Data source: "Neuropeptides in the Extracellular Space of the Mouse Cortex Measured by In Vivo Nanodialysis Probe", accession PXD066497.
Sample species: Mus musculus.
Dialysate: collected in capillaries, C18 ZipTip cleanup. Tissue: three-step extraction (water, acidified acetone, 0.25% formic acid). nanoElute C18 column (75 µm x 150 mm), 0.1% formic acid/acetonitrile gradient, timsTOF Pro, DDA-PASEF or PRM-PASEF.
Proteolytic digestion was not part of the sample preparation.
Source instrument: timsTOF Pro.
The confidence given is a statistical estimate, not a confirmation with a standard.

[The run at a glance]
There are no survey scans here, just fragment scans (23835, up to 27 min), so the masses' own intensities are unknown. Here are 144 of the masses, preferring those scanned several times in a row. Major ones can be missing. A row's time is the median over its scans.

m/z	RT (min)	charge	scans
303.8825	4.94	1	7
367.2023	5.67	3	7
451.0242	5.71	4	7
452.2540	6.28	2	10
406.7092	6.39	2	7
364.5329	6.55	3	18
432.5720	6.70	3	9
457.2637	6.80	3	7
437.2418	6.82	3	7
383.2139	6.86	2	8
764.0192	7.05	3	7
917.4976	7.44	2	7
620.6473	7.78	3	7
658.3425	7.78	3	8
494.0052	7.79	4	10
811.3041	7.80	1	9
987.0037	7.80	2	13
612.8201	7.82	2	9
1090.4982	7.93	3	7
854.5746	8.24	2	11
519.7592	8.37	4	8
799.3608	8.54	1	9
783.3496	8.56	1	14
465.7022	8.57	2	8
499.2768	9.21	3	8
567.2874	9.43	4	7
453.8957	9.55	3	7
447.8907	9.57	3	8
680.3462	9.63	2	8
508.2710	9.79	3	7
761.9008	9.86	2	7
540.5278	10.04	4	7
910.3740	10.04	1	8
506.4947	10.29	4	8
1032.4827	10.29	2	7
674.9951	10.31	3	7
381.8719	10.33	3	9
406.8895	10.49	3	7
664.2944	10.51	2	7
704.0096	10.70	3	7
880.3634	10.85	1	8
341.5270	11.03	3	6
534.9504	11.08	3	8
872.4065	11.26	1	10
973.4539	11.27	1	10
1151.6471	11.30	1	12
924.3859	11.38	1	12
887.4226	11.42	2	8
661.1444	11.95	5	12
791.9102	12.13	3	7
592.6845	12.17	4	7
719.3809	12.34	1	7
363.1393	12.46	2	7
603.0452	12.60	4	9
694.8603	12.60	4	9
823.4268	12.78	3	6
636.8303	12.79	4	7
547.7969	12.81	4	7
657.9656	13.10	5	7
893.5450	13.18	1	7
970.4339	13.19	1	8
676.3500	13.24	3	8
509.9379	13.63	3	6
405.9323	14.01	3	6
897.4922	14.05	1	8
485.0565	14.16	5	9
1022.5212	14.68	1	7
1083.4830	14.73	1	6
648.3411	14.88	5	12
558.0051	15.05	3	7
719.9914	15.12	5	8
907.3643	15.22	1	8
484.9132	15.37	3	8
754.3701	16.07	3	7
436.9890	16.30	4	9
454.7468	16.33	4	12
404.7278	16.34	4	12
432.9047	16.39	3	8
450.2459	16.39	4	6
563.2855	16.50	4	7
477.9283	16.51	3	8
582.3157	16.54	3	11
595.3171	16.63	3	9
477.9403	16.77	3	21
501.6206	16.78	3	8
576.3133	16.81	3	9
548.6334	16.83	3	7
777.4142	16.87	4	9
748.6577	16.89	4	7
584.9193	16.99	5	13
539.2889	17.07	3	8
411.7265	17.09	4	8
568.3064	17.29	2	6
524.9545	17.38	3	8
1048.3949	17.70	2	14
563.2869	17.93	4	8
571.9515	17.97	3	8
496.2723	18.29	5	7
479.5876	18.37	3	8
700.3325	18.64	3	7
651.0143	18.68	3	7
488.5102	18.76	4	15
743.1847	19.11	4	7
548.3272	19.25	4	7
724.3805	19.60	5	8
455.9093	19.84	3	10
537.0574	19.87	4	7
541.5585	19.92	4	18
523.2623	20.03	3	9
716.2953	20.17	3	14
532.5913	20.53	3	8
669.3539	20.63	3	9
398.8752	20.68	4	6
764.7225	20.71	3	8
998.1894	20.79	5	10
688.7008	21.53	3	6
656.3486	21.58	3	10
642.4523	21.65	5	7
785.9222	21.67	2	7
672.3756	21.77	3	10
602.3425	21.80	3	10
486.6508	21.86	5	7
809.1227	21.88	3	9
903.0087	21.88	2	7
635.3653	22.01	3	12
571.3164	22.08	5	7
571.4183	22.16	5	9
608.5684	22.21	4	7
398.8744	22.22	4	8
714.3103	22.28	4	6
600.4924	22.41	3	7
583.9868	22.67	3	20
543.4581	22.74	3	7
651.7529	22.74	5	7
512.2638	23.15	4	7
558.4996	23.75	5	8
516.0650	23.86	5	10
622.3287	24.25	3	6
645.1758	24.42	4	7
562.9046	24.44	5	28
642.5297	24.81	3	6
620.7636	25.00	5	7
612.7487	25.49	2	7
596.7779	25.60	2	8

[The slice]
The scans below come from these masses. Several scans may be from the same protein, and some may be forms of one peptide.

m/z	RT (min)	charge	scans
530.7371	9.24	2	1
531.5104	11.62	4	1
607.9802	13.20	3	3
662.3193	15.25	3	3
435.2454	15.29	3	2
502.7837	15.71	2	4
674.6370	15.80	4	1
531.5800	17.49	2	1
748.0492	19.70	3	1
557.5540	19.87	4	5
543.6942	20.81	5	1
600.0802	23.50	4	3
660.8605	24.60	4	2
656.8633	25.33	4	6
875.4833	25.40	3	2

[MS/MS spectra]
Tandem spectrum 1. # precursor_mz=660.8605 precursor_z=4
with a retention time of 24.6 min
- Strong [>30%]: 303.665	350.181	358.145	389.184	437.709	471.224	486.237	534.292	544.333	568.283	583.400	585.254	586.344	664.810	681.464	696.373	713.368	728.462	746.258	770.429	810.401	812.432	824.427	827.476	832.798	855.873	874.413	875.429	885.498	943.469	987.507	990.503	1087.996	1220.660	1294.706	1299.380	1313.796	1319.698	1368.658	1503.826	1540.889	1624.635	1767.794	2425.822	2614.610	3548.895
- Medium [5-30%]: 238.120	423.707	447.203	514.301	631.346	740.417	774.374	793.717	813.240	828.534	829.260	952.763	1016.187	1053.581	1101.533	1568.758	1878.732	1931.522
Matched peaks: 728.46 = y(8)+ | 1313.80 = y(13)+ | 827.48 = y(16)++ | 389.18 = b(3)+ | 874.41 = b(7)+ | 437.71 = b(7)++ | 987.51 = b(8)+ | 1101.53 = b(9)+ | 1053.58 = y(20)-H2O++
Match: M(ox)QLKPMEINPEMLNKVLAKLGVAG
How sure: 0.85
Source protein: Ubiquitin carboxyl-terminal hydrolase isozyme L1 (Uchl1, Q9R0P9)

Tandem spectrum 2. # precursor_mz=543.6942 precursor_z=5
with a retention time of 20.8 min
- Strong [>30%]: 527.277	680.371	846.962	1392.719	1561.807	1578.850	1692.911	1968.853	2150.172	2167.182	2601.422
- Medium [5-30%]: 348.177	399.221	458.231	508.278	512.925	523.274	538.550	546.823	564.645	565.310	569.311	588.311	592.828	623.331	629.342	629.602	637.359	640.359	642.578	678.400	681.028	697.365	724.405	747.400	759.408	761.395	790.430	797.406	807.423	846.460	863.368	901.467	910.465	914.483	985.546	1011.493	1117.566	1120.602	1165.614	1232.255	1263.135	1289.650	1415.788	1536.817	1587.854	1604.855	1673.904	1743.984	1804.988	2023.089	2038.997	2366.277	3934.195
Matched peaks: 565.31 = y(4)+ | 678.40 = y(5)+ | 697.37 = y(11)++ | 761.40 = y(12)++ | 1578.85 = y(13)+ | 846.46 = y(14)++ | 564.65 = y(14)+++ | 1804.99 = y(15)+ | 680.37 = y(17)+++ | 2167.18 = y(18)+ | 2601.42 = y(22)+ | 747.40 = b(7)+ | 910.47 = b(8)+ | 790.43 = b(14)++ | 527.28 = b(14)+++ | 2150.17 = b(19)+ | 1673.90 = y(14)-H2O+ | 1561.81 = b(14)-H2O+ | 458.23 = internal EATR
Match: (ac)-ASFTVKAYLLGKEEATREIRRFS
How sure: 0.99
Source protein: Sequestosome-1 (Sqstm1, Q64337)

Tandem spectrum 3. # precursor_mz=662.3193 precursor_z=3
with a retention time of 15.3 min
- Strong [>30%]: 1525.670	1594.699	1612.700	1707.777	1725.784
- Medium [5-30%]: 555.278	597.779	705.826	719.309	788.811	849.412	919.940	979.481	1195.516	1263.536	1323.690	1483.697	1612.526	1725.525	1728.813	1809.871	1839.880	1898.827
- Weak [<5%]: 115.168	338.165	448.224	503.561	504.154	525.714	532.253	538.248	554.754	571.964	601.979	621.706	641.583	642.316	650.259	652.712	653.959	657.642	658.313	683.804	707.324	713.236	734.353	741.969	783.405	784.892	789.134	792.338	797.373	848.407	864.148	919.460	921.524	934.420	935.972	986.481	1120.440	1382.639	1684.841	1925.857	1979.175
Matched peaks: 979.48 = b(8)+ | 705.83 = b(13)++ | 1525.67 = b(14)+ | 1612.70 = b(15)+ | 1725.78 = b(16)+ | 919.94 = b(17)++ | 1594.70 = b(15)-H2O+ | 1707.78 = b(16)-H2O+ | 448.22 = internal PVNH
Match: RMPFPVNHGASSEDSLLQ
How sure: 0.90
Source protein: Ubiquitin carboxyl-terminal hydrolase isozyme L1 (Uchl1, Q9R0P9)

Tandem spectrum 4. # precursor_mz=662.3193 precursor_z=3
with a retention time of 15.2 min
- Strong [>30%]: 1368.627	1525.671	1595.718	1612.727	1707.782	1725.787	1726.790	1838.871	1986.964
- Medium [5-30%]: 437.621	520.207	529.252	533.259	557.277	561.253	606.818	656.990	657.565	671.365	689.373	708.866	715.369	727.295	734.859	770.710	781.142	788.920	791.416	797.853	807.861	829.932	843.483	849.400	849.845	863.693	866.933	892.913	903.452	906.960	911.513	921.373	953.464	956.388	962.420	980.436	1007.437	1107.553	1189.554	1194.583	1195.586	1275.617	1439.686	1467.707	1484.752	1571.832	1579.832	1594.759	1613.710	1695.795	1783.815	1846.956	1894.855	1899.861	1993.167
Same precursor as scan 3 and at about the same time. Shared peaks include scan 3's b(14)+, b(15)+ and b(16)+.
Matched peaks: 849.40 = y(16)++ | 1107.55 = b(10)+ | 1194.58 = b(11)+ | 1525.67 = b(14)+ | 1612.73 = b(15)+ | 1725.79 = b(16)+ | 1838.87 = b(17)+ | 1595.72 = b(15)-NH3+ | 797.85 = b(15)-H2O++ | 1707.78 = b(16)-H2O+ | 1195.59 = b(11)+ isotope | 1726.79 = b(16)+ isotope
Match: RMPFPVNHGASSEDSLLQ
How sure: 0.80
Source protein: Ubiquitin carboxyl-terminal hydrolase isozyme L1 (Uchl1, Q9R0P9), if the peptide is right

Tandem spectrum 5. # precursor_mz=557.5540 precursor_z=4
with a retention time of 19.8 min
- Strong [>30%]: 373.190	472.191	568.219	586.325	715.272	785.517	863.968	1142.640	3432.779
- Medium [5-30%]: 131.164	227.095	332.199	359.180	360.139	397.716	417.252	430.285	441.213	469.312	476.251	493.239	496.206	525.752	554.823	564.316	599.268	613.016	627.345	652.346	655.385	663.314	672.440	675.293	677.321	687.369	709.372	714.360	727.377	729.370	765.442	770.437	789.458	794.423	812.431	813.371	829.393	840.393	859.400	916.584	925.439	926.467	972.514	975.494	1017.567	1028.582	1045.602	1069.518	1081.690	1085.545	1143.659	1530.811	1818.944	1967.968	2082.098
Matched peaks: 672.44 = y(6)+ | 785.52 = y(7)+ | 1045.60 = y(9)+ | 1142.64 = y(10)+ | 863.97 = y(15)++ | 373.19 = b(3)+ | 729.37 = b(6)+ | 1085.55 = b(9)+ | 1028.58 = y(9)-NH3+
Match: MQLKPMEINPEMLNKVLAK
How sure: 0.90
Source protein: Ubiquitin carboxyl-terminal hydrolase isozyme L1 (Uchl1, Q9R0P9)

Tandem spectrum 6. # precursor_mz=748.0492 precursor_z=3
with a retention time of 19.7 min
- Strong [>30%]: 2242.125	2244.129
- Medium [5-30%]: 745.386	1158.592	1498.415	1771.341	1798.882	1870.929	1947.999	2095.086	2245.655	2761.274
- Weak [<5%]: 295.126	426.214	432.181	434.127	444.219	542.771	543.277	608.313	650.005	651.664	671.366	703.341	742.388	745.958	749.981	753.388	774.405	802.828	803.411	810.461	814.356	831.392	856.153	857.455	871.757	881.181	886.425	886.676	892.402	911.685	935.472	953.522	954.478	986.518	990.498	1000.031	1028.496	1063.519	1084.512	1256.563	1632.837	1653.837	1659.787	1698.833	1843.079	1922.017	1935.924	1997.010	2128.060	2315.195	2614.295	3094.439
Matched peaks: 295.13 = y(2)+ | 432.18 = y(3)+ | 703.34 = y(6)+ | 831.39 = y(7)+ | 542.77 = y(10)++ | 1256.56 = y(12)+ | 1798.88 = y(17)+ | 935.47 = y(18)++ | 444.22 = b(4)+ | 745.39 = b(7)+ | 1158.59 = b(11)+ | 608.31 = b(12)++ | 1948.00 = b(19)+ | 2095.09 = b(20)+ | 814.36 = y(7)-NH3+ | 990.50 = y(19)-H2O++ | 426.21 = b(4)-H2O+ | 742.39 = precursor-NH3+++ | 2242.13 = precursor+
Match: (ac)-AMKAVCVLKGDGPVQGTIHFE
How sure: 0.99
Source protein: Superoxide dismutase [Cu-Zn] (Sod1, P08228)

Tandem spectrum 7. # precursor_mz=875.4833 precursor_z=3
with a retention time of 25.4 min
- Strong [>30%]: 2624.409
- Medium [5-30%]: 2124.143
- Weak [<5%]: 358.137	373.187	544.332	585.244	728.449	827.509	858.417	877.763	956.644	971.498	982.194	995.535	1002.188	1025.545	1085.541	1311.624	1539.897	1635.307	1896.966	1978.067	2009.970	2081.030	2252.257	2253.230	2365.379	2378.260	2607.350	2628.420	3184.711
Against scan 1, this peptide measures about 15.98 Da lighter. Recurring here: that scan's y(8)+. Shifted by that mass: scan 1's b(7)+ to 858.42, b(9)+ to 1085.54.
Matched peaks: 544.33 = y(6)+ | 728.45 = y(8)+ | 1539.90 = y(15)+ | 2124.14 = y(20)+ | 2252.26 = y(21)+ | 373.19 = b(3)+ | 858.42 = b(7)+ | 971.50 = b(8)+ | 1085.54 = b(9)+ | 1311.62 = b(11)+ | 1896.97 = b(16)+ | 2624.41 = precursor+
Match: MQLKPMEINPEMLNKVLAKLGVAG
How sure: 0.90
Source protein: Ubiquitin carboxyl-terminal hydrolase isozyme L1 (Uchl1, Q9R0P9)

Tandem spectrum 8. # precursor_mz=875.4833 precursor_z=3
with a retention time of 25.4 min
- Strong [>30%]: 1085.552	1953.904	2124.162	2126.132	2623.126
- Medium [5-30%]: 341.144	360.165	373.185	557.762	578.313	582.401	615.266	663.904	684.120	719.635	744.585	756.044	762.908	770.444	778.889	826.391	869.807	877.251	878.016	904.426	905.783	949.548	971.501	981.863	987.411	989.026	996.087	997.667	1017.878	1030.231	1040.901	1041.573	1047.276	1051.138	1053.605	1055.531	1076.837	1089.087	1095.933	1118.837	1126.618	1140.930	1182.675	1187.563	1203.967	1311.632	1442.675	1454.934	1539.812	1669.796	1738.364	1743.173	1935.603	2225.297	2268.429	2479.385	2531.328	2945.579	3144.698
Same precursor as scan 7 and at about the same time. Shared peaks include that scan's b(3)+, b(8)+, b(9)+, b(11)+ and y(20)+.
Matched peaks: 770.44 = y(15)++ | 2124.16 = y(20)+ | 1126.62 = y(21)++ | 373.19 = b(3)+ | 971.50 = b(8)+ | 1085.55 = b(9)+ | 1311.63 = b(11)+ | 1442.68 = b(12)+ | 1669.80 = b(14)+ | 826.39 = b(14)-H2O++ | 869.81 = precursor-NH3+++ | 341.14 = internal NPE
Match: MQLKPMEINPEMLNKVLAKLGVAG
How sure: 0.90
Source protein: Ubiquitin carboxyl-terminal hydrolase isozyme L1 (Uchl1, Q9R0P9)

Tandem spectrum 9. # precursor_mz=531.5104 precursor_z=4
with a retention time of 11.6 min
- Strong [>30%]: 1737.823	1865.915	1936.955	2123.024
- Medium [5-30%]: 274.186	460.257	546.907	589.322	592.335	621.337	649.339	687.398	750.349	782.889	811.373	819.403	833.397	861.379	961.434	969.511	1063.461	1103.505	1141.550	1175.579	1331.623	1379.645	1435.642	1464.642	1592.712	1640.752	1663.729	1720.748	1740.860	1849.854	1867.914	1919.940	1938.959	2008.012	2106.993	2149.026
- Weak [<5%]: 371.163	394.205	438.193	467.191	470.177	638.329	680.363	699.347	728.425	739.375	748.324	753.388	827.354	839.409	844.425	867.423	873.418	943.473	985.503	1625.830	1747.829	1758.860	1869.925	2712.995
Matched peaks: 274.19 = y(2)+ | 1379.65 = y(11)+ | 1737.82 = y(14)+ | 1865.92 = y(15)+ | 1936.96 = y(16)+ | 2008.01 = y(17)+ | 873.42 = b(8)+ | 1849.85 = b(16)+ | 811.37 = y(13)-NH3++ | 1919.94 = y(16)-NH3+ | 2123.02 = precursor+
Match: DAAKVCREFTEREQGEVR
How sure: 0.90
Source protein: Ubiquitin carboxyl-terminal hydrolase isozyme L1 (Uchl1, Q9R0P9)

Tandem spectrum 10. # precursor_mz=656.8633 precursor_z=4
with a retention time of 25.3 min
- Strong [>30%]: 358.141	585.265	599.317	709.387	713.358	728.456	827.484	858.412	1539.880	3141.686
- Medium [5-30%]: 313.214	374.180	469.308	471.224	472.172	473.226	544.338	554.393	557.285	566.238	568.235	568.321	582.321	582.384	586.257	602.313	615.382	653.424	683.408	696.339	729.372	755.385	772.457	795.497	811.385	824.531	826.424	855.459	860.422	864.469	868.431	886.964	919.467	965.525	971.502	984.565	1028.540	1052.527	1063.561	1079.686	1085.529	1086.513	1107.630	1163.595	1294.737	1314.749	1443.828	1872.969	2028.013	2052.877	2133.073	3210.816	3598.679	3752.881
Same neutral mass as scan 7, at another charge and at about the same time. Shared peaks include that scan's b(7)+, b(8)+, b(9)+, y(6)+, y(8)+ and y(15)+.
Matched peaks: 544.34 = y(6)+ | 615.38 = y(7)+ | 728.46 = y(8)+ | 1539.88 = y(15)+ | 827.48 = y(16)++ | 729.37 = b(6)+ | 858.41 = b(7)+ | 971.50 = b(8)+ | 1085.53 = b(9)+ | 358.14 = internal PME | 471.22 = internal PMEI | 585.27 = internal PMEIN | 713.36 = internal PEMLNK
Match: MQLKPMEINPEMLNKVLAKLGVAG
How sure: 0.90
Source protein: Ubiquitin carboxyl-terminal hydrolase isozyme L1 (Uchl1, Q9R0P9)

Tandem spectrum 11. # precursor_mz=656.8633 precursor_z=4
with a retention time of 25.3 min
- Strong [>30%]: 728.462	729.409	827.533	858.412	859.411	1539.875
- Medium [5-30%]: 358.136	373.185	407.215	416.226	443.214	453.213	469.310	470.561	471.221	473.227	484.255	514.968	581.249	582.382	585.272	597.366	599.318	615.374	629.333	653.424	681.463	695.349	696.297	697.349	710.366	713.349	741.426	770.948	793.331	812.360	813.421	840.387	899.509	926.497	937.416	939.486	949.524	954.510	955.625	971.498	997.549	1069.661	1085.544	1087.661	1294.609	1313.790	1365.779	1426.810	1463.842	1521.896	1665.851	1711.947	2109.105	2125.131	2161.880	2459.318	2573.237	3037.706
Same precursor as scan 10 and at about the same time. The peaks in common include that scan's b(7)+, b(8)+, b(9)+, y(7)+, y(8)+ and y(15)+.
Matched peaks: 615.37 = y(7)+ | 728.46 = y(8)+ | 827.53 = y(9)+ | 955.63 = y(10)+ | 1069.66 = y(11)+ | 1313.79 = y(13)+ | 1539.88 = y(15)+ | 373.19 = b(3)+ | 858.41 = b(7)+ | 971.50 = b(8)+ | 1085.54 = b(9)+ | 1521.90 = y(15)-H2O+ | 484.26 = b(4)-NH3+ | 1294.61 = b(11)-NH3+ | 471.22 = internal PMEI
Match: MQLKPMEINPEMLNKVLAKLGVAG
How sure: 0.90
Source protein: Ubiquitin carboxyl-terminal hydrolase isozyme L1 (Uchl1, Q9R0P9)

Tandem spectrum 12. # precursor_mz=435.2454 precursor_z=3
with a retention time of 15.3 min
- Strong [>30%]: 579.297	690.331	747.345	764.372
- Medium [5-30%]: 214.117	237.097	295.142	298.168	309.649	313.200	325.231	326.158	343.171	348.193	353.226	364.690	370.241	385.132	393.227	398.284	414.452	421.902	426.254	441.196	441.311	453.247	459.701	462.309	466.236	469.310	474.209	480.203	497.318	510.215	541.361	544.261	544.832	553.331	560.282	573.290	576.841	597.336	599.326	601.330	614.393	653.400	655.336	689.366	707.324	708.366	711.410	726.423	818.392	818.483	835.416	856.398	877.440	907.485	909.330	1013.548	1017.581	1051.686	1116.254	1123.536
Matched peaks: 393.23 = y(3)+ | 579.30 = y(4)+ | 764.37 = y(6)+ | 835.42 = y(7)+ | 370.24 = b(4)+ | 469.31 = b(5)+ | 690.33 = y(5)-NH3+ | 747.35 = y(6)-NH3+ | 818.39 = y(7)-NH3+ | 599.33 = b(11)-NH3++ | 441.31 = a(5)+
Match: AKLGVAGQWRFA
How sure: 0.90
Source protein: Ubiquitin carboxyl-terminal hydrolase isozyme L1 (Uchl1, Q9R0P9)

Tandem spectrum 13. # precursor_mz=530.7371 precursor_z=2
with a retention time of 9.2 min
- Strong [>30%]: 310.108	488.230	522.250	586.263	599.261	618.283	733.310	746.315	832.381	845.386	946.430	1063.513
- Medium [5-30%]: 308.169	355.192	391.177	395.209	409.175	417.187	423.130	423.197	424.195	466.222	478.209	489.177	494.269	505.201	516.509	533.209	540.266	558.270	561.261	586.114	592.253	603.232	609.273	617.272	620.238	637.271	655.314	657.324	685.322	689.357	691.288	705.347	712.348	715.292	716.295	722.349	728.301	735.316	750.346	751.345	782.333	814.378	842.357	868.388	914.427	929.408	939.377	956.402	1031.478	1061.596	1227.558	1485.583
Matched peaks: 561.26 = y(4)+ | 618.28 = y(5)+ | 733.31 = y(6)+ | 832.38 = y(7)+ | 946.43 = y(8)+ | 637.27 = b(6)+ | 750.35 = b(7)+ | 715.29 = y(6)-H2O+ | 814.38 = y(7)-H2O+ | 929.41 = y(8)-NH3+ | 620.24 = b(6)-NH3+ | 609.27 = a(6)+ | 722.35 = a(7)+ | 308.17 = internal GHL | 423.20 = internal DGHL
Match: NNVDGHLYE
How sure: 0.99
Source protein: Ubiquitin carboxyl-terminal hydrolase isozyme L1 (Uchl1, Q9R0P9)

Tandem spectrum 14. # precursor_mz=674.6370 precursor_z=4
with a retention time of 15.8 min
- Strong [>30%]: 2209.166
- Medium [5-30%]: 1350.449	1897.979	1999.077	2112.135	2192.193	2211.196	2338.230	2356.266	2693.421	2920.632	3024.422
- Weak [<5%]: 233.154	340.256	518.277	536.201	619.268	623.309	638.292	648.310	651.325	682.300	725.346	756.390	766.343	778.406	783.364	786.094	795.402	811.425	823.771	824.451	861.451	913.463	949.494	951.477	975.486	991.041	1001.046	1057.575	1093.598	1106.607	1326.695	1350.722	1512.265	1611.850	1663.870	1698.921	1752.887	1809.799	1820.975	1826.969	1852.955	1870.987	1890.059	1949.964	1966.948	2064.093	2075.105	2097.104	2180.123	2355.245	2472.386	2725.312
Matched peaks: 518.28 = y(4)+ | 1698.92 = y(13)+ | 1826.97 = y(14)+ | 1897.98 = y(15)+ | 949.49 = y(15)++ | 1999.08 = y(16)+ | 2112.14 = y(17)+ | 2209.17 = y(18)+ | 2356.27 = y(19)+ | 786.09 = y(19)+++ | 823.77 = y(20)+++ | 340.26 = b(3)+ | 991.04 = y(16)-H2O++ | 2192.19 = y(18)-NH3+ | 2338.23 = y(19)-H2O+ | 1663.87 = b(14)-NH3+
Match: LLLFPLTAQHENFRKKQIEELK
How sure: 0.90
Source protein: Ubiquitin carboxyl-terminal hydrolase isozyme L1 (Uchl1, Q9R0P9)

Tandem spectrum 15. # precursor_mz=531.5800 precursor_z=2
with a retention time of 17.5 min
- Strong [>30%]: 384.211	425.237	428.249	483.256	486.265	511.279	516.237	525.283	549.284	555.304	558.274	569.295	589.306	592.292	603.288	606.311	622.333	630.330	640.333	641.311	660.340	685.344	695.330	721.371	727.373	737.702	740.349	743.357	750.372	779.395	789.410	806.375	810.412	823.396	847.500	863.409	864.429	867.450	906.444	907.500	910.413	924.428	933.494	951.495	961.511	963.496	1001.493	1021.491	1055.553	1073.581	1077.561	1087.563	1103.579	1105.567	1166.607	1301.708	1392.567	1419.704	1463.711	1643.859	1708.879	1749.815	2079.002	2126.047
Matched peaks: -
Match: no confident match

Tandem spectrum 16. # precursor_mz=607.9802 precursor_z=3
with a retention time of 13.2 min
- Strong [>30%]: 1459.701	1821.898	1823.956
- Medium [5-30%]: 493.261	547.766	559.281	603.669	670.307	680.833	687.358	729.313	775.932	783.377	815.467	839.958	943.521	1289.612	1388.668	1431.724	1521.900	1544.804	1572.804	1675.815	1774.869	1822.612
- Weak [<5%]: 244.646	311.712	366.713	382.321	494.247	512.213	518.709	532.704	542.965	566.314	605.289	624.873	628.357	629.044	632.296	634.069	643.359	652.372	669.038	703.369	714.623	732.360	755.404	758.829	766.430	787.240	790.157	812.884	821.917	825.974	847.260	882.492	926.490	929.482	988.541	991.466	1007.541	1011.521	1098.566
Matched peaks: 729.31 = b(6)+ | 1289.61 = b(11)+ | 1388.67 = b(12)+ | 1459.70 = b(13)+ | 1572.80 = b(14)+ | 1675.82 = b(15)+ | 1431.72 = a(13)+ | 1544.80 = a(14)+
Match: EREQGEVRFSAVALCK
How sure: 0.85
Source protein: Ubiquitin carboxyl-terminal hydrolase isozyme L1 (Uchl1, Q9R0P9)

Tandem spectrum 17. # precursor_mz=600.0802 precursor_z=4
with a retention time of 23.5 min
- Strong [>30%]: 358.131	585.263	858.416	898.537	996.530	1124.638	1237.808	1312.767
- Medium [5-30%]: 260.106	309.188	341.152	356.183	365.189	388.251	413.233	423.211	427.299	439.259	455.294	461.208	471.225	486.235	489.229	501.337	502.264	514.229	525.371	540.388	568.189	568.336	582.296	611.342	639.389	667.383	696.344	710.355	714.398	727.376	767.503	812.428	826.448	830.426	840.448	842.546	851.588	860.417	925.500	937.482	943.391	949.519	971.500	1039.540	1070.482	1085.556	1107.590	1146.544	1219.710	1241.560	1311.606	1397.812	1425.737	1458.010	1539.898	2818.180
Against scan 5, the neutral mass is about 170.10 Da heavier. Shared peaks include scan 5's b(9)+. Moved by the same mass: scan 5's y(6)+ to 842.55 (y(8)+ here), y(10)+ to 1312.77 (y(12)+ here).
Matched peaks: 388.25 = y(4)+ | 501.34 = y(5)+ | 842.55 = y(8)+ | 1312.77 = y(12)+ | 1539.90 = y(14)+ | 260.11 = b(2)+ | 365.19 = b(6)++ | 858.42 = b(7)+ | 971.50 = b(8)+ | 1085.56 = b(9)+ | 826.45 = y(15)-NH3++ | 1124.64 = y(20)-H2O++ | 356.18 = b(6)-H2O++ | 996.53 = b(17)-H2O++ | 830.43 = a(7)+ | 455.29 = internal LNKV | 471.23 = internal PMEI | 486.24 = internal KPME
Match: MQLKPMEINPEMLNKVLAKLG
How sure: 0.90
Source protein: Ubiquitin carboxyl-terminal hydrolase isozyme L1 (Uchl1, Q9R0P9)

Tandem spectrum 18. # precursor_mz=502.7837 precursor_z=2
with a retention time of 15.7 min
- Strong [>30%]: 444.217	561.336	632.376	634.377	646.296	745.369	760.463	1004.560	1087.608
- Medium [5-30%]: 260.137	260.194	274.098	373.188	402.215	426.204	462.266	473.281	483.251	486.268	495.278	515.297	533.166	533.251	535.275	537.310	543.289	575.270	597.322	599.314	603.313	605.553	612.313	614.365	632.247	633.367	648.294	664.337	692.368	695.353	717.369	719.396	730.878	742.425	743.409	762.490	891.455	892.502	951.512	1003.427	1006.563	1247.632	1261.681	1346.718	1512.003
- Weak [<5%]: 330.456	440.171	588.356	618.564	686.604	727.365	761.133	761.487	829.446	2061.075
Matched peaks: 260.19 = y(2)+ | 462.27 = y(4)+ | 561.34 = y(5)+ | 632.38 = y(6)+ | 760.46 = y(7)+ | 373.19 = b(3)+ | 444.22 = b(4)+ | 543.29 = b(5)+ | 646.30 = b(6)+ | 745.37 = b(7)+ | 426.20 = b(4)-H2O+ | 727.37 = b(7)-H2O+ | 515.30 = a(5)+ | 717.37 = a(7)+ | 402.22 = internal KAVC
Match: (ac)-AMKAVCVLK
How sure: 0.99
Source protein: Superoxide dismutase [Cu-Zn] (Sod1, P08228)

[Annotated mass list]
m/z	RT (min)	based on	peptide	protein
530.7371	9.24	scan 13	NNVDGHLYE	Uchl1
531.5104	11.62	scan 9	DAAKVCREFTEREQGEVR	Uchl1
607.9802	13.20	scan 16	EREQGEVRFSAVALCK	Uchl1
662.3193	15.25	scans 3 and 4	RMPFPVNHGASSEDSLLQ	Uchl1
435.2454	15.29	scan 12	AKLGVAGQWRFA	Uchl1
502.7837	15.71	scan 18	(ac)-AMKAVCVLK	Sod1
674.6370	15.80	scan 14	LLLFPLTAQHENFRKKQIEELK	Uchl1
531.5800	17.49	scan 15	unlabelled	-
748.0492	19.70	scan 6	(ac)-AMKAVCVLKGDGPVQGTIHFE	Sod1
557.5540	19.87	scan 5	MQLKPMEINPEMLNKVLAK	Uchl1
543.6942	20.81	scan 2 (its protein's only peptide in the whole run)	(ac)-ASFTVKAYLLGKEEATREIRRFS	Sqstm1 (rests on one peptide)
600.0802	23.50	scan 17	MQLKPMEINPEMLNKVLAKLG	Uchl1
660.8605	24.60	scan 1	M(ox)QLKPMEINPEMLNKVLAKLGVAG	Uchl1
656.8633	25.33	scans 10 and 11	MQLKPMEINPEMLNKVLAKLGVAG	Uchl1
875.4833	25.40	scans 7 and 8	MQLKPMEINPEMLNKVLAKLGVAG	Uchl1

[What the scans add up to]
- Scans 1, 3, 5, 7, 8, 9, 10, 11, 12, 13, 14, 16 and 17: 9 peptides of Ubiquitin carboxyl-terminal hydrolase isozyme L1 (Uchl1, Q9R0P9). These scans cover residues 1-29, 50-71, 166-174 and 178-221 of its 223 residues. Scan 4 may belong here too.
- Scans 6 and 18: 2 peptides of Superoxide dismutase [Cu-Zn] (Sod1, P08228). These scans cover residues 2-22 of its 154 residues.